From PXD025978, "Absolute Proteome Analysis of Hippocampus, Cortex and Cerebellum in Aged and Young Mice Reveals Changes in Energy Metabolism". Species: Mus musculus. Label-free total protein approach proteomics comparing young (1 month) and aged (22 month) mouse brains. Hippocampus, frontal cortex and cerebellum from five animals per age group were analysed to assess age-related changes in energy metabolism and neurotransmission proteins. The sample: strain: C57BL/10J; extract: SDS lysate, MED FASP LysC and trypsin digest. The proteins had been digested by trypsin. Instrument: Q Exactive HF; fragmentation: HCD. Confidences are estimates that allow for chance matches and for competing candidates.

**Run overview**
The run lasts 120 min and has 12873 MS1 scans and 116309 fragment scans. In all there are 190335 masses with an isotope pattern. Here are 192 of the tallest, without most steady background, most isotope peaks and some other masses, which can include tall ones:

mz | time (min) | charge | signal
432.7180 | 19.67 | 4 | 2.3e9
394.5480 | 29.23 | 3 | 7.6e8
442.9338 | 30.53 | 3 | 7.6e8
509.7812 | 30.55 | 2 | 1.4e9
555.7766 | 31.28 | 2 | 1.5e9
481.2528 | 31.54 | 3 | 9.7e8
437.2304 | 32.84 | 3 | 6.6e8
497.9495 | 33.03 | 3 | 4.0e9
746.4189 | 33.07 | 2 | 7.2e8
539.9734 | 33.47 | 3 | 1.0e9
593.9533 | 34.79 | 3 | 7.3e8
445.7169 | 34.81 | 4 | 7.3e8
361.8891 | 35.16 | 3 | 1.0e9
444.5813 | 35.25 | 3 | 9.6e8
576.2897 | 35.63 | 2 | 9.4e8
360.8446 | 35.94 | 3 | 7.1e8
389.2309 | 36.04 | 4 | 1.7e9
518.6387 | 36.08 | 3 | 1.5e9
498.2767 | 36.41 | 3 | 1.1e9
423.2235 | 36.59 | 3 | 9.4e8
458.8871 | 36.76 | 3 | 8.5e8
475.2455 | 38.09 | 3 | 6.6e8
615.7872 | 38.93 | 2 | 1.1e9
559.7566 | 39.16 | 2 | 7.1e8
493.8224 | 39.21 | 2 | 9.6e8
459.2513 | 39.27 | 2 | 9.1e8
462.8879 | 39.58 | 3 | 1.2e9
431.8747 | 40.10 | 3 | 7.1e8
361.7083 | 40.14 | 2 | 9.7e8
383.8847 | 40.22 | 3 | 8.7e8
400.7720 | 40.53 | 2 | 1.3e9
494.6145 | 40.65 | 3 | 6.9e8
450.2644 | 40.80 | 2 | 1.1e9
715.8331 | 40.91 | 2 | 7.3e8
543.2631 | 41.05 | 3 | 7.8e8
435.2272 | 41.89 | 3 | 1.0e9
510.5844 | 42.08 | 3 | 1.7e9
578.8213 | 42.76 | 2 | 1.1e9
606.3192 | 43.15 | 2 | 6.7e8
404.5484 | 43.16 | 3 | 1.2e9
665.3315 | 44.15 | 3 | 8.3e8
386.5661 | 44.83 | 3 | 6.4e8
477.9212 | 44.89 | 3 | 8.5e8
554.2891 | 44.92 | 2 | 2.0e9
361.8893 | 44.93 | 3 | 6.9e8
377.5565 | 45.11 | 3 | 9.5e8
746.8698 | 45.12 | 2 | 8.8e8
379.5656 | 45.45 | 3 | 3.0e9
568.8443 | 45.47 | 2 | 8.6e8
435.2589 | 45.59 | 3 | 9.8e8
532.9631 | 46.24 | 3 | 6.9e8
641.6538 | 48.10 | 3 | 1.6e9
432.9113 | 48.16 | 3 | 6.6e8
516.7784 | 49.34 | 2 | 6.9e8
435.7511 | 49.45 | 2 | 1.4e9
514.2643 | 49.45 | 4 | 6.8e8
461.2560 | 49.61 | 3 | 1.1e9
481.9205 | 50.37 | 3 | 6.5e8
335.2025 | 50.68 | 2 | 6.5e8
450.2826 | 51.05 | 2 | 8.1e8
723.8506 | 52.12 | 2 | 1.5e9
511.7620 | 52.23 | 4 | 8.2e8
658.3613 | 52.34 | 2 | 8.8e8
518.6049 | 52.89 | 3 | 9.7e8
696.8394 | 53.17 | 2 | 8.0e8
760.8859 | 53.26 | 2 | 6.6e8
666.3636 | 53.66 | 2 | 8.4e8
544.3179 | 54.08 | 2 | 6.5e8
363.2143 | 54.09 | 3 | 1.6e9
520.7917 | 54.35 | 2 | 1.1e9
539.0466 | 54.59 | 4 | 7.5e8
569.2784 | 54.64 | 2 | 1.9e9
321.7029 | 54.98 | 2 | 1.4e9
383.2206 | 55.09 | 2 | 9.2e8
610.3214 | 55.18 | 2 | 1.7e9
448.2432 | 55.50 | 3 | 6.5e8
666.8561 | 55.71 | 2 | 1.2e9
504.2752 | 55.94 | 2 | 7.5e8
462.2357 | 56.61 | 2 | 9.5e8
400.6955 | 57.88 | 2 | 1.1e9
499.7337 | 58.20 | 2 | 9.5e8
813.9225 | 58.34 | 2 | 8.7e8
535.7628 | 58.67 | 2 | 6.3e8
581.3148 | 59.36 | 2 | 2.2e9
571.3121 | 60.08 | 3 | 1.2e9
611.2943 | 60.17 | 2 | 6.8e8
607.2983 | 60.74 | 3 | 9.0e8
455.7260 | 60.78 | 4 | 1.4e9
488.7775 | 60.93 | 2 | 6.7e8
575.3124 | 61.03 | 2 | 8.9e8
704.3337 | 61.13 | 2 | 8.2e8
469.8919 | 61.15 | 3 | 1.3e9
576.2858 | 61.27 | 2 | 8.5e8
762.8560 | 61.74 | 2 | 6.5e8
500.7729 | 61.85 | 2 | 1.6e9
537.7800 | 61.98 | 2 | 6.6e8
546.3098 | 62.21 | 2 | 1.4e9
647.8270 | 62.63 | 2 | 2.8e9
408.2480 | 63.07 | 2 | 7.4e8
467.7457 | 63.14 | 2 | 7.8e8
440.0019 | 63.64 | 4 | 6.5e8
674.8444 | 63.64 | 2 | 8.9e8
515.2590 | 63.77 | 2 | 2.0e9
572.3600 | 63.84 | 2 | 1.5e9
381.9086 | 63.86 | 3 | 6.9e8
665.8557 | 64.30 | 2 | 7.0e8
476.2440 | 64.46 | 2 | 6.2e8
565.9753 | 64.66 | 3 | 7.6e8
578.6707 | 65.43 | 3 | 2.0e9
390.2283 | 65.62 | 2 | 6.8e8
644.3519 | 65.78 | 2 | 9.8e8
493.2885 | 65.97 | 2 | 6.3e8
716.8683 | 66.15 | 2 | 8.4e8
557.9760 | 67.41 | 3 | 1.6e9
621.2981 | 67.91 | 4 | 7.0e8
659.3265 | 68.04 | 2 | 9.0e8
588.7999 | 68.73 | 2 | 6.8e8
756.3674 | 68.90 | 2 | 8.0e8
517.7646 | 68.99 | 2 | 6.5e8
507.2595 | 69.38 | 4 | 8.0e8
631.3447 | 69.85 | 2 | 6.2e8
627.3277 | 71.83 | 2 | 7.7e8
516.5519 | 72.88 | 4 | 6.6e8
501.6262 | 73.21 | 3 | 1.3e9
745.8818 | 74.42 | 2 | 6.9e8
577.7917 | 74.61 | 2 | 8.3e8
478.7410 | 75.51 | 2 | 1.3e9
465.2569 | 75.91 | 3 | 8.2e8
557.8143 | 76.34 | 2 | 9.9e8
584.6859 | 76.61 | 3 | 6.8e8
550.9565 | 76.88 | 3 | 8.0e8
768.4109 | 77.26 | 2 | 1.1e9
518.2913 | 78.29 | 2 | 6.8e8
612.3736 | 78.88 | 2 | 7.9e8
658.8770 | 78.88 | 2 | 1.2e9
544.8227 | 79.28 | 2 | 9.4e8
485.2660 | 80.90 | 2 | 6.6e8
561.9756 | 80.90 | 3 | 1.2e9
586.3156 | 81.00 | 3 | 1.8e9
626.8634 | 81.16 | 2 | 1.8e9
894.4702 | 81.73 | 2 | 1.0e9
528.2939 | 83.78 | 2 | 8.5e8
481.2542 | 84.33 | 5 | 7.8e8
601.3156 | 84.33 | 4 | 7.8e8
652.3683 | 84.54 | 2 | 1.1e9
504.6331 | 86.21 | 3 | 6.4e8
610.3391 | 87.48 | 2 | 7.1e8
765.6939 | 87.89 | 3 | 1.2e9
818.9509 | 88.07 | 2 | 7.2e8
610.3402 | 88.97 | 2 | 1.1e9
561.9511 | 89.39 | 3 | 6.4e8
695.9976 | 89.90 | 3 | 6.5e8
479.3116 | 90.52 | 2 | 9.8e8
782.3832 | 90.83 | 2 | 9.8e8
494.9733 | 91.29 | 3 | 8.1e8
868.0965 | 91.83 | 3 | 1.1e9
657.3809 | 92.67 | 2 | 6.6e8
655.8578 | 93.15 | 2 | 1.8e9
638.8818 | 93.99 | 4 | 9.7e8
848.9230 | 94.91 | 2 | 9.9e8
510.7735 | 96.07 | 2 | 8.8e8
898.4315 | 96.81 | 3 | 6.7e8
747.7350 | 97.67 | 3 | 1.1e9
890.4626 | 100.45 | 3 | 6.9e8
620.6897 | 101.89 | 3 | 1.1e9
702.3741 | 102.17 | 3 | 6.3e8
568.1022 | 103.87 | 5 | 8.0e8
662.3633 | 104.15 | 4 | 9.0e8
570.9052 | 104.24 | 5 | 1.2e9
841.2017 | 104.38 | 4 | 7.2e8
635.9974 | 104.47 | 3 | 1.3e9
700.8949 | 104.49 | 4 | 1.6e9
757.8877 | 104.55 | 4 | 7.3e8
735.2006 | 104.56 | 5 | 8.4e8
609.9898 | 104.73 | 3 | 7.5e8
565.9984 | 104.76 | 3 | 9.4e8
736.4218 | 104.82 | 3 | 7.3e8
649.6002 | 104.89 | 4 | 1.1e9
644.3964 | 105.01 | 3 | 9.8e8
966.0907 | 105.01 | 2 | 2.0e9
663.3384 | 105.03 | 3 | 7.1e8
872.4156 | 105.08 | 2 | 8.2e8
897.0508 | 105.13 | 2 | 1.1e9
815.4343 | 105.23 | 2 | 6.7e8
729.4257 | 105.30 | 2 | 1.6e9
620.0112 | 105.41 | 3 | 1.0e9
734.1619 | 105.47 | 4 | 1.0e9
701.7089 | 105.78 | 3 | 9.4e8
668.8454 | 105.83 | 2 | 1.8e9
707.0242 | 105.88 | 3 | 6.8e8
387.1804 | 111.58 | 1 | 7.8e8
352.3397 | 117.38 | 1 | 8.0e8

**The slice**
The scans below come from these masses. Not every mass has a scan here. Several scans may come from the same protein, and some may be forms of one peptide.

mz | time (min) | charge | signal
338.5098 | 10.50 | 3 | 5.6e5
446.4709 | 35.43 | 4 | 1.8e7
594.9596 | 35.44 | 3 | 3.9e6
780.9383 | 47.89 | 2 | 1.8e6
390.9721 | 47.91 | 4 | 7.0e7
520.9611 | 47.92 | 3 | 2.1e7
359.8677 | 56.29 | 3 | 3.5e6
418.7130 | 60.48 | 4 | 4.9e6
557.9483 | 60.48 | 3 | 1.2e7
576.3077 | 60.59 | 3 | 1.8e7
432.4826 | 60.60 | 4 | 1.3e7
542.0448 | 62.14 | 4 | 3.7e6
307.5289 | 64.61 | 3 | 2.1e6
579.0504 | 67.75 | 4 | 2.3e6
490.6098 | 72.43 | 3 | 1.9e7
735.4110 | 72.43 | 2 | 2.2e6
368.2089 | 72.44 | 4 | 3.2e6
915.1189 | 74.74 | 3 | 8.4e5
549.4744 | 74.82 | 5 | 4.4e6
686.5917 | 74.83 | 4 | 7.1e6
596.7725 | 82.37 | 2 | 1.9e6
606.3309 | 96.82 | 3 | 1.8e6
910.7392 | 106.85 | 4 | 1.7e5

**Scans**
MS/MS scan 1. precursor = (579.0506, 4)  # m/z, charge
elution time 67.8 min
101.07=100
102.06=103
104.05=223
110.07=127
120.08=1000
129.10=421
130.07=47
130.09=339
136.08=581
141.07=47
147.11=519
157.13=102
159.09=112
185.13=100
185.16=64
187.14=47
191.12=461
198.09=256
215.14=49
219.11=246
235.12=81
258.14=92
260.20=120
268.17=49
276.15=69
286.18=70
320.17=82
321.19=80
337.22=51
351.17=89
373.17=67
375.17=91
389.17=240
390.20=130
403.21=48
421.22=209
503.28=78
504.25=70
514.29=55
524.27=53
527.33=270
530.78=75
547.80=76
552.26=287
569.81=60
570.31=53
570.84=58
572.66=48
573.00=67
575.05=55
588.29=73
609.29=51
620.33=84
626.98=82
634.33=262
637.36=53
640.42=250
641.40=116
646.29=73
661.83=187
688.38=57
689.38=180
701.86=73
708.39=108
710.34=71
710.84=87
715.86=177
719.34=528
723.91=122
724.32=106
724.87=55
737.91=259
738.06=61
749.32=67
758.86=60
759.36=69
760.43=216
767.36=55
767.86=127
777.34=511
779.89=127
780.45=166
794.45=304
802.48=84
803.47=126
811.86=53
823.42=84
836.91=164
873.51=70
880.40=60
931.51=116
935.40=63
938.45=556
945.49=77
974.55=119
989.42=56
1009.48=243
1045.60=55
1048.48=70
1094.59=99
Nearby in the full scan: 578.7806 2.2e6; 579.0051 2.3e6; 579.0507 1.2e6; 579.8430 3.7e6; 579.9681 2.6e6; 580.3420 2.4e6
Putative peptide: VRTESYRDFIYQNPHIFK [90%]
From: Protein arginine N-methyltransferase 3 (Prmt3, Q922H1)
Explained peaks: b2-NH3 2+ = 120.08 | Y immonium = 136.08 | b6-NH3 = 719.34 | y1 = 147.11 | y1-H2O = 129.10 | y1-NH3 = 130.09 | b10 2+ = 634.33 | b11 2+ = 715.86 | b13 2+ = 836.91 | b12 2+ = 779.89 | H immonium = 110.07 | E immonium = 102.06 | Q immonium = 101.07 | b4-NH3 2+ = 235.12 | y5 2+ = 321.19 | b8 2+ = 504.25
Probably co-isolated: RISGLIYEETRGVLK, 3+, precursor 578.67. Ions: y2 = 260.20 | b5 = 527.33 | b6 = 640.42 | y7 = 802.48 | b7 = 803.47 | y8 = 931.51 | y9 = 1094.59

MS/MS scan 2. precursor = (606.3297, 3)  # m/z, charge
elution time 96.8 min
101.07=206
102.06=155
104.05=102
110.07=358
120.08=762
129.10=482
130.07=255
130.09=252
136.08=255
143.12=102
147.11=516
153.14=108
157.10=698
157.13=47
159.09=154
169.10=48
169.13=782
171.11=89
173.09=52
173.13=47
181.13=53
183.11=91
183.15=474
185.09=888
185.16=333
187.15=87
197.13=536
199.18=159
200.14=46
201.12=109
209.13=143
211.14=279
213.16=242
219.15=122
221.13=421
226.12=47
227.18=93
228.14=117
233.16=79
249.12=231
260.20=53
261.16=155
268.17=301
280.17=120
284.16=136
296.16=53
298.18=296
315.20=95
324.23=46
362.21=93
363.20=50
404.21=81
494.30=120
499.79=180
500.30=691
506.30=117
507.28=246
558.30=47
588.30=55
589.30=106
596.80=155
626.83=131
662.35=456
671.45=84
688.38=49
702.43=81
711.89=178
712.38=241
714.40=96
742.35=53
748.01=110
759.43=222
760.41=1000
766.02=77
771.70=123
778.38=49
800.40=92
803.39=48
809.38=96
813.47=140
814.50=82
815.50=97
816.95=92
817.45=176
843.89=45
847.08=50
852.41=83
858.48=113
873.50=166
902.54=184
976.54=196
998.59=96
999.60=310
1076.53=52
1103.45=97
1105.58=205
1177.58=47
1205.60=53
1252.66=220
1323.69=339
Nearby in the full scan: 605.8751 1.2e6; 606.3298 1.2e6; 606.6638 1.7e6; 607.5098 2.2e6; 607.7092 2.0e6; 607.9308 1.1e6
Putative peptide: SPLPVAFEYVRWGPAK [99%]
From: Cationic amino acid transporter 2A (Atrc2, Q8R2J2)
Explained peaks: y13 2+ = 760.41 | b2 = 185.09 | F immonium = 120.08 | a2 = 157.10 | y1 = 147.11 | y1-H2O = 129.10 | y11 2+ = 662.35 | y11 = 1323.69 | internal PVA = 268.17 | b3 = 298.18 | Y immonium = 136.08 | y1-NH3 = 130.09 | y13 3+ = 507.28 | y12 2+ isotope = 712.38 | y10 = 1252.66 | y9 = 1105.58 | y8 = 976.54 | y12 2+ = 711.89 | y14 2+ isotope = 817.45 | E immonium = 102.06 | W immonium = 159.09 | y7 = 813.47 | y10 2+ = 626.83 | b3-H2O = 280.17 | b5 = 494.30 | y2-NH3 = 201.12 | y6 = 714.40 | y3 = 315.20 | y14 2+ = 816.95 | y5 = 558.30 | internal GPA = 226.12 | y2-H2O = 200.14

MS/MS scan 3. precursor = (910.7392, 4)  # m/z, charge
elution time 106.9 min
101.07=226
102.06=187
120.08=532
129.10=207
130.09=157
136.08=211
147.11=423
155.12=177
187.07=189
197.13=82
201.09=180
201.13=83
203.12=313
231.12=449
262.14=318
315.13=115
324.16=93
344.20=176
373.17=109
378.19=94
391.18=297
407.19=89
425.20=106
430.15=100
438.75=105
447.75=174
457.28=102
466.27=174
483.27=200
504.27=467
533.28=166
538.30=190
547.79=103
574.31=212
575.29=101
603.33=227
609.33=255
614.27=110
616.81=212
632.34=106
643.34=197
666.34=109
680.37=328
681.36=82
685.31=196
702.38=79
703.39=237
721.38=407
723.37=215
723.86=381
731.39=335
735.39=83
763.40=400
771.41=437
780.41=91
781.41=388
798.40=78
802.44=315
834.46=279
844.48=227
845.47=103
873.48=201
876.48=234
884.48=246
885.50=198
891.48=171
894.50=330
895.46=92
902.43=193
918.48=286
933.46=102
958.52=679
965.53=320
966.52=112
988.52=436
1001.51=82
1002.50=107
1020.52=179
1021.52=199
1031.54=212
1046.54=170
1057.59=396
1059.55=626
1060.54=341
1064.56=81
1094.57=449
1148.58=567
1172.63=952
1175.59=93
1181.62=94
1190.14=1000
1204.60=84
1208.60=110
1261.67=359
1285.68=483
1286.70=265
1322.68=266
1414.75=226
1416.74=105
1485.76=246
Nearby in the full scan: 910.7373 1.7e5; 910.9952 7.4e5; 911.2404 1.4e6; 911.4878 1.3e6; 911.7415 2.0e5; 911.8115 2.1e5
Putative peptide: VMFPVFLGEQIPPETLAATLAELDVNLQVLEDK [99%]
From: Glutathione S-transferase theta-1 (Gstt1, Q64471)
Explained peaks: y22 2+ = 1190.14 | y10 = 1172.63 | y8 = 958.52 | b10 = 1148.58 | F immonium = 120.08 | y4 = 504.27 | b2 = 231.12 | y1 = 147.11 | b6 = 721.38 | y9 = 1057.59 | b11 = 1261.67 | y6 = 731.39 | y2 = 262.14 | a2 = 203.12 | y3 = 391.18 | b7 = 834.46 | internal PPETLA = 609.33 | y13 = 1485.76 | y5 = 603.33 | y7 = 844.48 | Q immonium = 101.07 | y12 = 1414.75 | b5 = 574.31 | y1-H2O = 129.10 | b8-H2O = 873.48 | b9 isotope = 1021.52 | internal GE = 187.07 | E immonium = 102.06 | internal AE = 201.09 | b9 = 1020.52 | internal FPV = 344.20 | b8 = 891.48 | y1-NH3 = 130.09 | internal GEQ = 315.13 | y3-H2O = 373.17 | b9-H2O = 1002.50 | internal PPET = 425.20 | internal PVFL = 457.28 | b3 = 378.19 | y22-NH3 2+ = 1181.62 | internal PPE = 324.16 | internal PV = 197.13

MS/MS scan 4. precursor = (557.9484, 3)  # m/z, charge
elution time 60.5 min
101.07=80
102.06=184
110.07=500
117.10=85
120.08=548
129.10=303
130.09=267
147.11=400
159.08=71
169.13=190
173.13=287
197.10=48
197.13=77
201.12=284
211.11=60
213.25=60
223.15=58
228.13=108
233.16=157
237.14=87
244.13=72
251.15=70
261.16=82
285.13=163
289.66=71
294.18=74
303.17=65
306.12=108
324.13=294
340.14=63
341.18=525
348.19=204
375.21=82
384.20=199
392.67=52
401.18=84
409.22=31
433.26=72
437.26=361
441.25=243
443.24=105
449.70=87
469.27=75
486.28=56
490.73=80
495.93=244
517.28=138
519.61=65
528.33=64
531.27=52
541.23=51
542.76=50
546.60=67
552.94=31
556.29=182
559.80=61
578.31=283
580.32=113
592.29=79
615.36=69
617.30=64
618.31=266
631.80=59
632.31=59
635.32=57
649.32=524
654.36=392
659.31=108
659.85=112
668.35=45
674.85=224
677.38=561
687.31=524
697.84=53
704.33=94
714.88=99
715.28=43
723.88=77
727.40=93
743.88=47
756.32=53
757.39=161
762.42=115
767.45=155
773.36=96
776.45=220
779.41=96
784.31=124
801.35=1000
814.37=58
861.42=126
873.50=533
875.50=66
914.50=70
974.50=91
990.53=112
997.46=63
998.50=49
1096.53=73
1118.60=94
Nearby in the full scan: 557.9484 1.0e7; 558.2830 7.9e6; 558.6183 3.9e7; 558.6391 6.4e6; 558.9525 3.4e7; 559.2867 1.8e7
Putative peptide: GEHLSDAFARVNPMK [99%]
From: Glutathione S-transferase theta-1 (Gstt1, Q64471)
Explained peaks: F immonium = 120.08 | b12 2+ = 649.32 | H immonium = 110.07 | y1 = 147.11 | y1-H2O = 129.10 | b3 = 324.13 | y1-NH3 = 130.09 | y11 2+ = 618.31 | y13 3+ = 495.93 | y12 2+ = 674.85 | E immonium = 102.06 | y9 2+ = 517.28 | b3-H2O = 306.12 | y6-NH3 = 727.40 | y3 = 375.21 | b11 2+ = 592.29 | a2 = 159.08 | b13 2+ = 697.84 | b10 2+ = 542.76

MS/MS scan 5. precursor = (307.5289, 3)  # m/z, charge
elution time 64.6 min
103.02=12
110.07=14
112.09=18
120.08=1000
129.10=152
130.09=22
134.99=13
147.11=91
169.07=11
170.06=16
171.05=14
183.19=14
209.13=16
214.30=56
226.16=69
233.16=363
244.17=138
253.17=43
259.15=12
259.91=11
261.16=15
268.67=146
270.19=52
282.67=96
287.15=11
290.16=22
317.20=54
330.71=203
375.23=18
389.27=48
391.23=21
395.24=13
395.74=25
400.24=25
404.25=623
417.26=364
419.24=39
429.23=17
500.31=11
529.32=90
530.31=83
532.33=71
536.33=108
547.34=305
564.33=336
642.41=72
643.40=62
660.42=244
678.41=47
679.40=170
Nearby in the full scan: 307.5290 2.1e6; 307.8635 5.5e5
Putative peptide: IFIRFPK [98%]
From: Unconventional myosin-Ic (Myo1c, Q9WTI7)
Explained peaks: F immonium = 120.08 | y6 2+ = 404.25 | internal FIR = 417.26 | a2 = 233.16 | internal FIRF = 564.33 | y4 = 547.34 | y5 = 660.42 | y5 2+ = 330.71 | y1-H2O = 129.10 | y2 = 244.17 | y1 = 147.11 | y4-H2O = 529.32 | y4-NH3 = 530.31 | y2-H2O = 226.16 | internal IR = 270.19 | y6-NH3 2+ = 395.74 | y1-NH3 = 130.09 | y3 = 391.23 | R-NH3 immonium = 112.09 | b2 = 261.16

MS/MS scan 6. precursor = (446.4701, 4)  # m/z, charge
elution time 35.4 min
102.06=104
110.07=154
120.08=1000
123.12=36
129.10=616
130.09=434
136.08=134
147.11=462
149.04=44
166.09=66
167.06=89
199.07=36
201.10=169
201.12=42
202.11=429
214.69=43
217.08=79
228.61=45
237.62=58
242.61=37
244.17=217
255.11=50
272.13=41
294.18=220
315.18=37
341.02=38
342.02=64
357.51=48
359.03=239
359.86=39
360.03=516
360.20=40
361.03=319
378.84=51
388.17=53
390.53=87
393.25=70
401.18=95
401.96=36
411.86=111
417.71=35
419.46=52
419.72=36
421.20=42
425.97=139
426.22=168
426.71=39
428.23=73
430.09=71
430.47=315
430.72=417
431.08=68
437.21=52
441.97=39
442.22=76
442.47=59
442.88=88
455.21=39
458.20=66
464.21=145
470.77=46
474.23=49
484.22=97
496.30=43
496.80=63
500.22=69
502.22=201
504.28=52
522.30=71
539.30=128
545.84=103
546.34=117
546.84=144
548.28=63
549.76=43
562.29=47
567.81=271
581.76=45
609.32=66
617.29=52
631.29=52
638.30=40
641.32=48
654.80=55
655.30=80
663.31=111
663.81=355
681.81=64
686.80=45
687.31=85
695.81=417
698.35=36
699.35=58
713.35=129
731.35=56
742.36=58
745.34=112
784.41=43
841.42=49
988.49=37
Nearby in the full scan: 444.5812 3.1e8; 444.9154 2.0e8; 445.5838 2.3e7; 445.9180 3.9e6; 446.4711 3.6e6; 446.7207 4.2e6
Putative peptide: DRETM[+15.9949]GHRYVEVFK [99%]
From: Heterogeneous nuclear ribonucleoprotein H (Hnrnph1, O35737) (or a close relative)
Explained peaks: F immonium = 120.08 | y1-H2O = 129.10 | y1 = 147.11 | y1-NH3 = 130.09 | precursor-CH4SO 4+ isotope = 430.72 | b11 2+ = 695.81 | precursor-CH4SO 4+ = 430.47 | y9 2+ = 567.81 | y2 = 294.18 | b4 = 502.22 | H immonium = 110.07 | b11 3+ = 464.21 | Y immonium = 136.08 | y8 2+ = 539.30 | b12 2+ = 745.34 | E immonium = 102.06 | b4-H2O = 484.22 | b3 = 401.18 | b11-NH3 2+ = 687.31 | precursor-NH3 4+ = 442.22 | y4 = 522.30 | y3 = 393.25 | b8 2+ = 500.22 | y10-CH4SO 2+ = 609.32 | internal RYVE = 548.28 | precursor-NH3 4+ isotope = 442.47 | b9 3+ = 388.17 | b10 2+ = 631.29 | y4-H2O = 504.28 | b2-NH3 = 255.11 | a4 = 474.23 | y10 2+ = 641.32 | y7 2+ = 470.77 | b11-H2O 2+ = 686.80 | b9 2+ = 581.76 | b2 = 272.13 | y8 3+ isotope = 360.20 | precursor-H2O 4+ = 441.97 | y8 3+ = 359.86 | b4-H2O 2+ = 242.61 | y13 4+ = 417.71

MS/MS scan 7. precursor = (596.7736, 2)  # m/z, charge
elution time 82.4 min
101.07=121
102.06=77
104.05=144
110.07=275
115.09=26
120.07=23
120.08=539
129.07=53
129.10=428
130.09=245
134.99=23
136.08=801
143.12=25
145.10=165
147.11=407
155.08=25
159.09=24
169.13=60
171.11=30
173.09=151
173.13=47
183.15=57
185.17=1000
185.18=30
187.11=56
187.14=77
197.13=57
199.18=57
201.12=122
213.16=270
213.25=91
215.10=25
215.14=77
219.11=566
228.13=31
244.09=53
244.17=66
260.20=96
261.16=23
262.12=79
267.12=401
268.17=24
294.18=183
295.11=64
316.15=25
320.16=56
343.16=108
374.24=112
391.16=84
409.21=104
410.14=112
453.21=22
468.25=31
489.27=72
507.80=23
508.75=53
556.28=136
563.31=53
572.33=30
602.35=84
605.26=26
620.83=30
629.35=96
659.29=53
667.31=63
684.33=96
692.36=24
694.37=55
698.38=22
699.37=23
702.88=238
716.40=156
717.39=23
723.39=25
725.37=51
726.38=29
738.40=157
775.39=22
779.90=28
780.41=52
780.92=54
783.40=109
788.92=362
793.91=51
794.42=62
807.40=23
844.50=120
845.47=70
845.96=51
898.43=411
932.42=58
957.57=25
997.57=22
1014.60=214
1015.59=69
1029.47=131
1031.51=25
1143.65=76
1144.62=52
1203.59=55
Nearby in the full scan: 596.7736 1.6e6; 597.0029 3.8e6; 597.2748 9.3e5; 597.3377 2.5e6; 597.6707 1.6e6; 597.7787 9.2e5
Putative peptide: YMDVQFDFK [95%]
From: Unconventional myosin-Ic (Myo1c, Q9WTI7)
Explained peaks: Y immonium = 136.08 | F immonium = 120.08 | y1-H2O = 129.10 | y7 = 898.43 | y1 = 147.11 | a2 = 267.12 | y1-NH3 = 130.09 | y2 = 294.18 | M immonium = 104.05 | y4 = 556.28 | y8 = 1029.47 | Q immonium = 101.07 | b3 = 410.14 | y6 = 783.40 | internal DVQ = 343.16 | y3 = 409.21 | y5 = 684.33 | internal QFD = 391.16 | b2 = 295.11 | y5-NH3 = 667.31
Probably co-isolated: VITAFNEGLKNLDNLK, 3+, precursor 597.01. Ions: b2 = 213.16 | y2 = 260.20 | y3 = 374.24 | y4 = 489.27 | y5 = 602.35 | y7 = 844.50 | y8 = 957.57 | y9 = 1014.60

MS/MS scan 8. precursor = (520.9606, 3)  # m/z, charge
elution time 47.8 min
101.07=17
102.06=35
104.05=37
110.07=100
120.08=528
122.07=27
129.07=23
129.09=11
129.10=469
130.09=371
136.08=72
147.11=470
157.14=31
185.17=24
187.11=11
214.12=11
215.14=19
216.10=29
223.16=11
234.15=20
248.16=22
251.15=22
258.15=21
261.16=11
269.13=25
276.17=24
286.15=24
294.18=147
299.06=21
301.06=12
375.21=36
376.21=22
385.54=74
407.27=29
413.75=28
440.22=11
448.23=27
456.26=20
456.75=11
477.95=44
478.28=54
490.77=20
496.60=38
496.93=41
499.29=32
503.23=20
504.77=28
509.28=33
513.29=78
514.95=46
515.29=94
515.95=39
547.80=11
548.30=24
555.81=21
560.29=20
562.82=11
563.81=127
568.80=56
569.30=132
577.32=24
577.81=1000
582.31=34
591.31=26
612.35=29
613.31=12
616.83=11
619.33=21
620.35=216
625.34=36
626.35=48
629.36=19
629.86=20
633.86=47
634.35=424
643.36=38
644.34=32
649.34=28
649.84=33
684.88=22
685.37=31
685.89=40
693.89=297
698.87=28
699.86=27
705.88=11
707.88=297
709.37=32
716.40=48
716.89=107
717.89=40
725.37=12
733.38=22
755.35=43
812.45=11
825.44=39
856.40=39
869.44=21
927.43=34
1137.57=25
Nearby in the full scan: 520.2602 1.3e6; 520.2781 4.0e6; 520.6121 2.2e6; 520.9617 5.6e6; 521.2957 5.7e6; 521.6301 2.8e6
Putative peptide: ERIGHRYIEIFK [99%]
From: Heterogeneous nuclear ribonucleoprotein H (Hnrnph1, O35737) (or a close relative)
Explained peaks: b9 2+ = 577.81 | F immonium = 120.08 | y1 = 147.11 | y1-H2O = 129.10 | b10 2+ = 634.35 | y1-NH3 = 130.09 | b11 2+ = 707.88 | y2 = 294.18 | b9-NH3 2+ = 569.30 | H immonium = 110.07 | precursor-NH3 3+ = 515.29 | b8 2+ = 513.29 | Y immonium = 136.08 | b9-H2O 2+ = 568.80 | y11 3+ isotope = 478.28 | precursor-H2O 3+ = 514.95 | y11 3+ = 477.95 | b6 2+ = 375.21 | b10-H2O 2+ = 625.34 | a1 = 102.06 | y3 = 407.27 | b8-NH3 2+ = 504.77 | b11-H2O 2+ = 698.87 | b7-NH3 2+ = 448.23 | b2-NH3 = 269.13 | b9-NH3 = 1137.57 | y2-H2O = 276.17 | b2 = 286.15 | b4 = 456.26 | y10-NH3 2+ = 629.86 | y10-H2O 2+ = 629.36 | y6 = 812.45 | b7 2+ = 456.75

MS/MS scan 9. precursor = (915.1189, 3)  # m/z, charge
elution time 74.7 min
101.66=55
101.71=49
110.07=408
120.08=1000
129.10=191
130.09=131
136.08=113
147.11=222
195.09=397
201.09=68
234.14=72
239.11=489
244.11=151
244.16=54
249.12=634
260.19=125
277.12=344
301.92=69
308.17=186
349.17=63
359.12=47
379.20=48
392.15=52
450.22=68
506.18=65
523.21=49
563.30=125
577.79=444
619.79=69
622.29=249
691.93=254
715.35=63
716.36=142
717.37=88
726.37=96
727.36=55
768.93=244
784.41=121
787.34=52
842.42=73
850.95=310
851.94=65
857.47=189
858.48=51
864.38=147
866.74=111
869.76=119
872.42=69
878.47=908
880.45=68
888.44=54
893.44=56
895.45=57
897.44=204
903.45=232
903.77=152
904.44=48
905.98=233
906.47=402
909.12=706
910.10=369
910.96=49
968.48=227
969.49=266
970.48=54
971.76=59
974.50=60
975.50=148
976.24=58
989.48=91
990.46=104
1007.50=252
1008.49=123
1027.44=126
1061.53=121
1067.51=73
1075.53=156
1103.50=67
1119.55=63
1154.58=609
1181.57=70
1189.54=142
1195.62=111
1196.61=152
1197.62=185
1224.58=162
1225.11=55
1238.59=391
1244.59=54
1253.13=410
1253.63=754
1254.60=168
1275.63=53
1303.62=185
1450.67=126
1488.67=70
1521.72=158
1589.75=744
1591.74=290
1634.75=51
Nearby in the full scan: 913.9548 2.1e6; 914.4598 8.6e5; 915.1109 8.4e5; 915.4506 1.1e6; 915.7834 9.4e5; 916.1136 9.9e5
Putative peptide: HTGPNSPDTANDGFVRLRGLPFGCSK [90%]
From: Heterogeneous nuclear ribonucleoprotein H (Hnrnph1, O35737) (or a close relative)
Explained peaks: F immonium = 120.08 | y24 2+ isotope = 1253.63 | precursor-H2O 3+ = 909.12 | b2 = 239.11 | y24 2+ = 1253.13 | H immonium = 110.07 | y18 2+ = 969.49 | y14 2+ = 768.93 | b18 2+ = 968.48 | y1 = 147.11 | y1-H2O = 129.10 | y25 2+ = 1303.62 | y20 2+ = 1075.53 | y1-NH3 = 130.09 | y2 = 234.14 | y24-NH3 2+ = 1244.59

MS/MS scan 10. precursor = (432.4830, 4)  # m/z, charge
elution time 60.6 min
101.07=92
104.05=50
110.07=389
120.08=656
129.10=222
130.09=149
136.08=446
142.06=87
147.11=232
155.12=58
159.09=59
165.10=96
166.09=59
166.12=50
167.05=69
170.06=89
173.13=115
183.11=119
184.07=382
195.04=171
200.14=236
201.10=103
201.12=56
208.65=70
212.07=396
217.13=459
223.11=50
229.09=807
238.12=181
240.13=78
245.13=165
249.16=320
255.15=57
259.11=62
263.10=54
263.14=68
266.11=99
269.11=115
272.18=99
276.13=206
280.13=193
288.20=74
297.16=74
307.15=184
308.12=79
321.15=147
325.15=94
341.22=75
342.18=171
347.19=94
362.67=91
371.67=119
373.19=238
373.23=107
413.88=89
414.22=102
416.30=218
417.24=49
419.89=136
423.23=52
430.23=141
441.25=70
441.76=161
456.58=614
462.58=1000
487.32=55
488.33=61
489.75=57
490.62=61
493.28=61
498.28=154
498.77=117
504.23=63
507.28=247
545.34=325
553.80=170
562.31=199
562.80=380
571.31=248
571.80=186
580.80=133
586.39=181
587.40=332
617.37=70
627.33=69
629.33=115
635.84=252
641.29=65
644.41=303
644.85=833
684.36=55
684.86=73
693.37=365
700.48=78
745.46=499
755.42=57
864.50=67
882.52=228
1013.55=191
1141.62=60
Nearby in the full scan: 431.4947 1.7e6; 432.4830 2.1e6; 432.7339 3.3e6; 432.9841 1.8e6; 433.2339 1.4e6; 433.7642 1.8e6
Putative peptide: NNIPFQMHTVELRK [99%]
From: Glutathione S-transferase theta-1 (Gstt1, Q64471)
Explained peaks: y11 3+ = 462.58 | y10 2+ = 644.85 | b2 = 229.09 | F immonium = 120.08 | y6 = 745.46 | internal PF-CO = 217.13 | b2-NH3 = 212.07 | H immonium = 110.07 | y9-NH3 2+ = 562.80 | y11 2+ = 693.37 | y4 = 545.34 | y6 3+ = 249.16 | y5 = 644.41 | y10-H2O 2+ = 635.84 | y9 2+ = 571.31 | y8 2+ = 507.28 | internal PFQ = 373.19 | y3-NH3 2+ = 200.14 | y1 = 147.11 | y7 = 882.52 | y1-H2O = 129.10 | y3 = 416.30 | internal FQ = 276.13 | y9-H2O 2+ = 562.31 | y8 = 1013.55 | b3 = 342.18 | internal PF = 245.13 | y7 2+ = 441.76 | y8-H2O 2+ = 498.28 | y1-NH3 = 130.09 | y10 3+ = 430.23 | internal TV-H2O = 183.11 | y8-NH3 2+ = 498.77 | internal TV-CO = 173.13 | internal MH = 269.11 | y6 2+ = 373.23 | a2 = 201.10 | b3-NH3 = 325.15 | y11 4+ = 347.19 | Q immonium = 101.07 | y11-NH3 2+ = 684.86 | y3 2+ = 208.65 | y7-H2O = 864.50 | internal PFQMH = 641.29 | internal PFQM = 504.23 | y9 = 1141.62 | internal TV = 201.12 | y11-H2O 2+ = 684.36 | M immonium = 104.05

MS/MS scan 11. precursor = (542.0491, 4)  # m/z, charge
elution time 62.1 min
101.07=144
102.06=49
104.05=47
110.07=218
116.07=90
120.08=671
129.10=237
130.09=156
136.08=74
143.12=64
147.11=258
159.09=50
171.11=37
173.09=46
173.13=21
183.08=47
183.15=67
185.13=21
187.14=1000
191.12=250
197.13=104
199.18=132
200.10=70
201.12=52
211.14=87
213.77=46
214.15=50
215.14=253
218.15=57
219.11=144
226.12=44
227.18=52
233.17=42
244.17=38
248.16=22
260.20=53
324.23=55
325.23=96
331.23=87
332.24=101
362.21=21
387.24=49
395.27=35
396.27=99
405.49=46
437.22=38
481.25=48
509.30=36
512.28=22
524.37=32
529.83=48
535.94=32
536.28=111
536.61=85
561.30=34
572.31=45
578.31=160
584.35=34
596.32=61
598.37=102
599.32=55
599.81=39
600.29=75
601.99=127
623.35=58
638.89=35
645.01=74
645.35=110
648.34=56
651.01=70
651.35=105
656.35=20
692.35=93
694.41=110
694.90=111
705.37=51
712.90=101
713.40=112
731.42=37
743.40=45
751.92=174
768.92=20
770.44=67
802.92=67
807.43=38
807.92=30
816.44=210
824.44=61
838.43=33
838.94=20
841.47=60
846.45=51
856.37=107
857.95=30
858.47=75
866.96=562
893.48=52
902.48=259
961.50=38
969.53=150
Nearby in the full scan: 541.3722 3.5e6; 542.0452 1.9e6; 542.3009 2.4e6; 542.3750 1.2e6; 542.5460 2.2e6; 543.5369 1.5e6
Putative peptide: TLFATEDSLEVRRQSLATK [90%]
From: Unconventional myosin-Ic (Myo1c, Q9WTI7)
Explained peaks: a2 = 187.14 | F immonium = 120.08 | y15 2+ = 866.96 | y16 2+ = 902.48 | y1 = 147.11 | b2 = 215.14 | internal FA-CO = 191.12 | y1-H2O = 129.10 | y14 2+ = 816.44 | y13 2+ = 751.92 | y15 3+ = 578.31 | y1-NH3 = 130.09 | Q immonium = 101.07 | internal FA = 219.11 | y16 3+ = 601.99 | y12 2+ = 694.41 | y17 3+ isotope = 651.35 | b2-H2O = 197.13 | y2-NH3 2+ = 116.07 | y17 3+ = 651.01 | internal SL = 201.12 | y16-H2O 2+ = 893.48 | E immonium = 102.06 | y9 2+ = 529.83 | internal AT = 173.09 | y14-H2O 2+ = 807.43 | y14-NH3 2+ = 807.92 | y15-H2O 2+ = 857.95 | y2 = 248.16 | internal LA = 185.13 | internal SL-CO = 173.13 | b3 = 362.21

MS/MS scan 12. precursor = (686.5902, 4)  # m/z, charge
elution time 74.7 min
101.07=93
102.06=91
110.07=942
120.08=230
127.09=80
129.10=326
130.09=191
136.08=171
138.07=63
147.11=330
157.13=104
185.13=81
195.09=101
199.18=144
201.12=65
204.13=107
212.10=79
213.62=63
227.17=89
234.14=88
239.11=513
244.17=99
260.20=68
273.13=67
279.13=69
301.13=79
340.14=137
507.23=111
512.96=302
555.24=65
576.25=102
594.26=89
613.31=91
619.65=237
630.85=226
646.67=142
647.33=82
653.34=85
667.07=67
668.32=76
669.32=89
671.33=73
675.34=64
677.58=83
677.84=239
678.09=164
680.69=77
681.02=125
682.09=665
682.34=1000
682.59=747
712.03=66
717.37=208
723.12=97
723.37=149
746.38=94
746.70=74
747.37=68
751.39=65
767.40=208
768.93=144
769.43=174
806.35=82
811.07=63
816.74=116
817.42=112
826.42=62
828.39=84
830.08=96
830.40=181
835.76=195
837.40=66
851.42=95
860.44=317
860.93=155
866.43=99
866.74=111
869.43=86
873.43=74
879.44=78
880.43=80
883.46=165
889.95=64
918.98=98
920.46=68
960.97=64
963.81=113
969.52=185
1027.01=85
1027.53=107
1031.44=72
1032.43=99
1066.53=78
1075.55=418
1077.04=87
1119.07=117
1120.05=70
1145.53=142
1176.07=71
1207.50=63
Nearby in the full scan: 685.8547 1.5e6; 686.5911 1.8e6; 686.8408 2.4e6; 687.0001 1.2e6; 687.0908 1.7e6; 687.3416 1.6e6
Same neutral mass as scan 9, in a different charge state and at about the same time. The peaks in common include that scan's b2, y1, y2, y14 2+ and y20 2+.
Putative peptide: HTGPNSPDTANDGFVRLRGLPFGCSK [99%]
From: Heterogeneous nuclear ribonucleoprotein H (Hnrnph1, O35737) (or a close relative)
Explained peaks: precursor-NH3 4+ = 682.34 | H immonium = 110.07 | precursor-NH3 4+ isotope = 682.59 | precursor-H2O 4+ = 682.09 | b2 = 239.11 | y20 2+ = 1075.55 | y1 = 147.11 | y1-H2O = 129.10 | y14 3+ = 512.96 | F immonium = 120.08 | y20 3+ = 717.37 | y24 3+ = 835.76 | y1-NH3 = 130.09 | y18 2+ = 969.52 | y14 2+ isotope = 769.43 | y16 2+ = 883.46 | y14 2+ = 768.93 | y18 3+ = 646.67 | y21 2+ = 1119.07 | y23 3+ = 816.74 | y15-H2O 2+ = 817.42 | b5 = 507.23 | b6-H2O = 576.25 | b25 3+ = 866.43 | y17 2+ = 918.98 | y21 3+ = 746.38 | b6 = 594.26 | y2 = 234.14 | y25 3+ = 869.43 | y19 2+ = 1027.01 | b8 = 806.35 | internal PN = 212.10 | y20-H2O 2+ = 1066.53 | y22 2+ = 1176.07 | b24 3+ = 837.40 | y7 = 751.39 | y18-NH3 2+ = 960.97 | b12 = 1207.50

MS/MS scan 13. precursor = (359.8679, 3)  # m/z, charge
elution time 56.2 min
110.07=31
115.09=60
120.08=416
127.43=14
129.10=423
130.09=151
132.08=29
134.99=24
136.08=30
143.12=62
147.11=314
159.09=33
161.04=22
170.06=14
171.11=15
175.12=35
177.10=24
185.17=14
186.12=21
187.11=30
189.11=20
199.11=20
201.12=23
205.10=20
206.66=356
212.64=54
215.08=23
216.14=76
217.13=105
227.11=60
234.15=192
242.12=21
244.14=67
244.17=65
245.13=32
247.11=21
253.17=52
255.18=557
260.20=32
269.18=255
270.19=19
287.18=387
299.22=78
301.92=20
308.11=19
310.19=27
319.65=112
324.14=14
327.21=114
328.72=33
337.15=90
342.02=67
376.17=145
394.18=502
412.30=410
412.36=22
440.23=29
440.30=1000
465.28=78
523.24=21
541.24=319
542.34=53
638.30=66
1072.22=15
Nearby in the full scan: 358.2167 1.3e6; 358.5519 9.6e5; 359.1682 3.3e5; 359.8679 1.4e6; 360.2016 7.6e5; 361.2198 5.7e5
Putative peptide: LRGLPFGCSK [99%]
From: Heterogeneous nuclear ribonucleoprotein H (Hnrnph1, O35737) (or a close relative)
Explained peaks: b4 = 440.30 | y4 = 394.18 | y1-H2O = 129.10 | F immonium = 120.08 | a4 = 412.30 | y5 = 541.24 | y1 = 147.11 | b5 2+ = 269.18 | y2 = 234.15 | y1-NH3 = 130.09 | y4-H2O = 376.17 | b3 = 327.21 | y6 2+ = 319.65 | internal PF-CO = 217.13 | y3 = 337.15 | a3 = 299.22 | y2-H2O = 216.14 | y6 = 638.30 | internal GL-CO = 143.12 | b2-NH3 = 253.17 | internal PF = 245.13 | b3-NH3 = 310.19 | internal FG-CO = 177.10 | internal GC = 161.04 | y5-H2O = 523.24 | internal FG = 205.10 | b2 = 270.19 | internal FGC = 308.11 | internal GL = 171.11

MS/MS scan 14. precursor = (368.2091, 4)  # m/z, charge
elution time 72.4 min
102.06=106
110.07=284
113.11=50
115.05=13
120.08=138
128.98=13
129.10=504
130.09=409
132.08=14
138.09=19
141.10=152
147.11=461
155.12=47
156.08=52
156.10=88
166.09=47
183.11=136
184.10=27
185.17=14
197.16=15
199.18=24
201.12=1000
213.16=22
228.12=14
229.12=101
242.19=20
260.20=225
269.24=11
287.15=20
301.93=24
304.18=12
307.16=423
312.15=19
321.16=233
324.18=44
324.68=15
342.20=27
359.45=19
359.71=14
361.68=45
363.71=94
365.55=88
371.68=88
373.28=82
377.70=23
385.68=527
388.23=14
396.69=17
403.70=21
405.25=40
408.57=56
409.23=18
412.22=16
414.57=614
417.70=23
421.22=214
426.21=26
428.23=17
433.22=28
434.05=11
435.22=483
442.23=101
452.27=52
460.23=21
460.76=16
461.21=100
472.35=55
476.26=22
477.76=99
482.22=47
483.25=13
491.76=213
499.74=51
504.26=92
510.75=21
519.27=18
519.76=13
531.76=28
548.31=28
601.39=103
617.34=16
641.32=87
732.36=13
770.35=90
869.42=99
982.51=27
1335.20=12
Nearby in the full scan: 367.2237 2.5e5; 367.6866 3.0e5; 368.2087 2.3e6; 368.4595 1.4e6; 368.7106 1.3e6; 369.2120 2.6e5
Putative peptide: DLFREAHEVILK [99%]
From: Glutathione S-transferase theta-1 (Gstt1, Q64471)
Explained peaks: a2 = 201.12 | y10 3+ = 414.57 | y1-H2O = 129.10 | b7 2+ = 435.22 | y1 = 147.11 | y1-NH3 = 130.09 | H immonium = 110.07 | y2 = 260.20 | F immonium = 120.08 | E immonium = 102.06 | y5 = 601.39 | b2 = 229.12 | b7 = 869.42 | precursor-H2O 4+ = 363.71 | internal FREA = 504.26 | y9 3+ = 365.55 | y3 = 373.28 | y4 = 472.35 | y11 3+ = 452.27 | b8 2+ = 499.74 | y7 2+ = 405.25 | internal FRE = 433.22 | internal EVI = 342.20 | b7-H2O 2+ = 426.21 | internal VI = 213.16 | y2-H2O = 242.19 | y8-H2O 2+ = 460.76 | internal VI-CO = 185.17 | internal FR = 304.18

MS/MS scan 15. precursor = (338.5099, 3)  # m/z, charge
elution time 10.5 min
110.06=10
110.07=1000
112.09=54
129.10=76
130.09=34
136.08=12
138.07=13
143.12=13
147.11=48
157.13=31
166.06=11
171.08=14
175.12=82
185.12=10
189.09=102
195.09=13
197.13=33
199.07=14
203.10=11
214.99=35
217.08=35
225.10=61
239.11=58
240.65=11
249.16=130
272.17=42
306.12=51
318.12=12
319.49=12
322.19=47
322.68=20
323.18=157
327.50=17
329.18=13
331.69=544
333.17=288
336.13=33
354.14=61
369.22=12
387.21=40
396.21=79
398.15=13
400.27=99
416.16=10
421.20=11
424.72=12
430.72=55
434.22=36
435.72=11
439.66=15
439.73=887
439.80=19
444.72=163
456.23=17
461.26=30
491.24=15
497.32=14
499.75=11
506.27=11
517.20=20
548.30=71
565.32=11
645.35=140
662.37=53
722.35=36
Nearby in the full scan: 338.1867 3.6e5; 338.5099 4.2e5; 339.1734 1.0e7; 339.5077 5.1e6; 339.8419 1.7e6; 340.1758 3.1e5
Putative peptide: unidentified

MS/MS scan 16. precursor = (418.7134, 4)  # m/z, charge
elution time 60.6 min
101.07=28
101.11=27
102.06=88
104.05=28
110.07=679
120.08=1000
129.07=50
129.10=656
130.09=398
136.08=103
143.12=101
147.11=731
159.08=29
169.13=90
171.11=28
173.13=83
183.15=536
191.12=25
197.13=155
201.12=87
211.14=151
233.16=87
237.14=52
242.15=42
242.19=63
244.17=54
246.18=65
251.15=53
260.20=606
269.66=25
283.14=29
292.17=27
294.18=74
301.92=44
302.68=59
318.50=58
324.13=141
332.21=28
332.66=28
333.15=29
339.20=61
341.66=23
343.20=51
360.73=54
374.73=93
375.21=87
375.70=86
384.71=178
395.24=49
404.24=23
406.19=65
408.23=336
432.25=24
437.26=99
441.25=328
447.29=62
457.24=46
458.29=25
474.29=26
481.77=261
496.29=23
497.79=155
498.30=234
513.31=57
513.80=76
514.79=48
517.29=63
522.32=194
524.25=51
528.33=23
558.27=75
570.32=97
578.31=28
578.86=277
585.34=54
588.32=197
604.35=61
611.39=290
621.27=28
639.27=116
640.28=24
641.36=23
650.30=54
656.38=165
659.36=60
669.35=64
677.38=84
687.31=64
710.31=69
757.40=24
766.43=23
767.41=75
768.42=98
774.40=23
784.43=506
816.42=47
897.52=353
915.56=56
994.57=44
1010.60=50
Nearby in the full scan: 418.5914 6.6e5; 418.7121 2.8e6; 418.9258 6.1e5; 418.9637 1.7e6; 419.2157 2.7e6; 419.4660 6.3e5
Same neutral mass as scan 4, at another charge and at about the same time. Shared peaks include that scan's b3, y1, y3 and y9 2+.
Putative peptide: GEHLSDAFARVNPMK [99%]
From: Glutathione S-transferase theta-1 (Gstt1, Q64471)
Explained peaks: F immonium = 120.08 | y1 = 147.11 | H immonium = 110.07 | y1-H2O = 129.10 | y1-NH3 = 130.09 | y7 2+ = 408.23 | internal ARVN = 441.25 | y8 2+ = 481.77 | y5 = 588.32 | b3 = 324.13 | b6 = 639.27 | E immonium = 102.06 | y3 = 375.21 | b7 = 710.31 | y9 2+ = 517.29 | b5 = 524.25 | a2 = 159.08 | b6-H2O = 621.27 | M immonium = 104.05 | K immonium = 101.11

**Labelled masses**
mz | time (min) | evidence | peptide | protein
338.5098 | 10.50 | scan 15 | no label | -
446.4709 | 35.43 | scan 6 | DRETM[+15.9949]GHRYVEVFK | Hnrnph1 (or a close relative)
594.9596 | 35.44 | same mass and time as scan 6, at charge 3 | DRETM[+15.9949]GHRYVEVFK | Hnrnph1 (or a close relative)
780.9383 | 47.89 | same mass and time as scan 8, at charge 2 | ERIGHRYIEIFK | Hnrnph1 (or a close relative)
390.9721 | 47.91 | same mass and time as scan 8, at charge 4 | ERIGHRYIEIFK | Hnrnph1 (or a close relative)
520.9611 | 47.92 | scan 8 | ERIGHRYIEIFK | Hnrnph1 (or a close relative)
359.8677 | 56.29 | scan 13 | LRGLPFGCSK | Hnrnph1 (or a close relative)
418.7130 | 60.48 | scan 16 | GEHLSDAFARVNPMK | Gstt1
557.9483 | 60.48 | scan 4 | GEHLSDAFARVNPMK | Gstt1
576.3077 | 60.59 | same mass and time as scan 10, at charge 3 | NNIPFQMHTVELRK | Gstt1
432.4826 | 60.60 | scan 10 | NNIPFQMHTVELRK | Gstt1
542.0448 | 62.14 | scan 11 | TLFATEDSLEVRRQSLATK | Myo1c
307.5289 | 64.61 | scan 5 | IFIRFPK | Myo1c
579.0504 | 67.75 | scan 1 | VRTESYRDFIYQNPHIFK | Prmt3
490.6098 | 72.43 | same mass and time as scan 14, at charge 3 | DLFREAHEVILK | Gstt1
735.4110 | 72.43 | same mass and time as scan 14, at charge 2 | DLFREAHEVILK | Gstt1
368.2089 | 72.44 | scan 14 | DLFREAHEVILK | Gstt1
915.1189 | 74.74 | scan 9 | HTGPNSPDTANDGFVRLRGLPFGCSK | Hnrnph1 (or a close relative)
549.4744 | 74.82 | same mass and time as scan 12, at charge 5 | HTGPNSPDTANDGFVRLRGLPFGCSK | Hnrnph1 (or a close relative)
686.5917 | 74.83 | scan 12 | HTGPNSPDTANDGFVRLRGLPFGCSK | Hnrnph1 (or a close relative)
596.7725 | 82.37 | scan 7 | YMDVQFDFK | Myo1c
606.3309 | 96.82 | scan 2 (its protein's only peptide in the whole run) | SPLPVAFEYVRWGPAK | Atrc2 (rests on one peptide)
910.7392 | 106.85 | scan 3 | VMFPVFLGEQIPPETLAATLAELDVNLQVLEDK | Gstt1

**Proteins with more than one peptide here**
- Scans 3, 4, 10, 14 and 16: 4 peptides of Glutathione S-transferase theta-1 (Gstt1, Q64471). These scans cover residues 24-52, 118-150 and 205-216 of its 240 residues.
- Scans 5, 7 and 11: 3 peptides of Unconventional myosin-Ic (Myo1c, Q9WTI7). These scans cover residues 201-209 and 715-740 of its 1063 residues.
- Scans 6, 8, 9, 12 and 13: 4 peptides of Heterogeneous nuclear ribonucleoprotein H (Hnrnph1, O35737). These scans cover residues 74-87, 99-124 and 174-185 of its 449 residues. Each could also come from a close relative.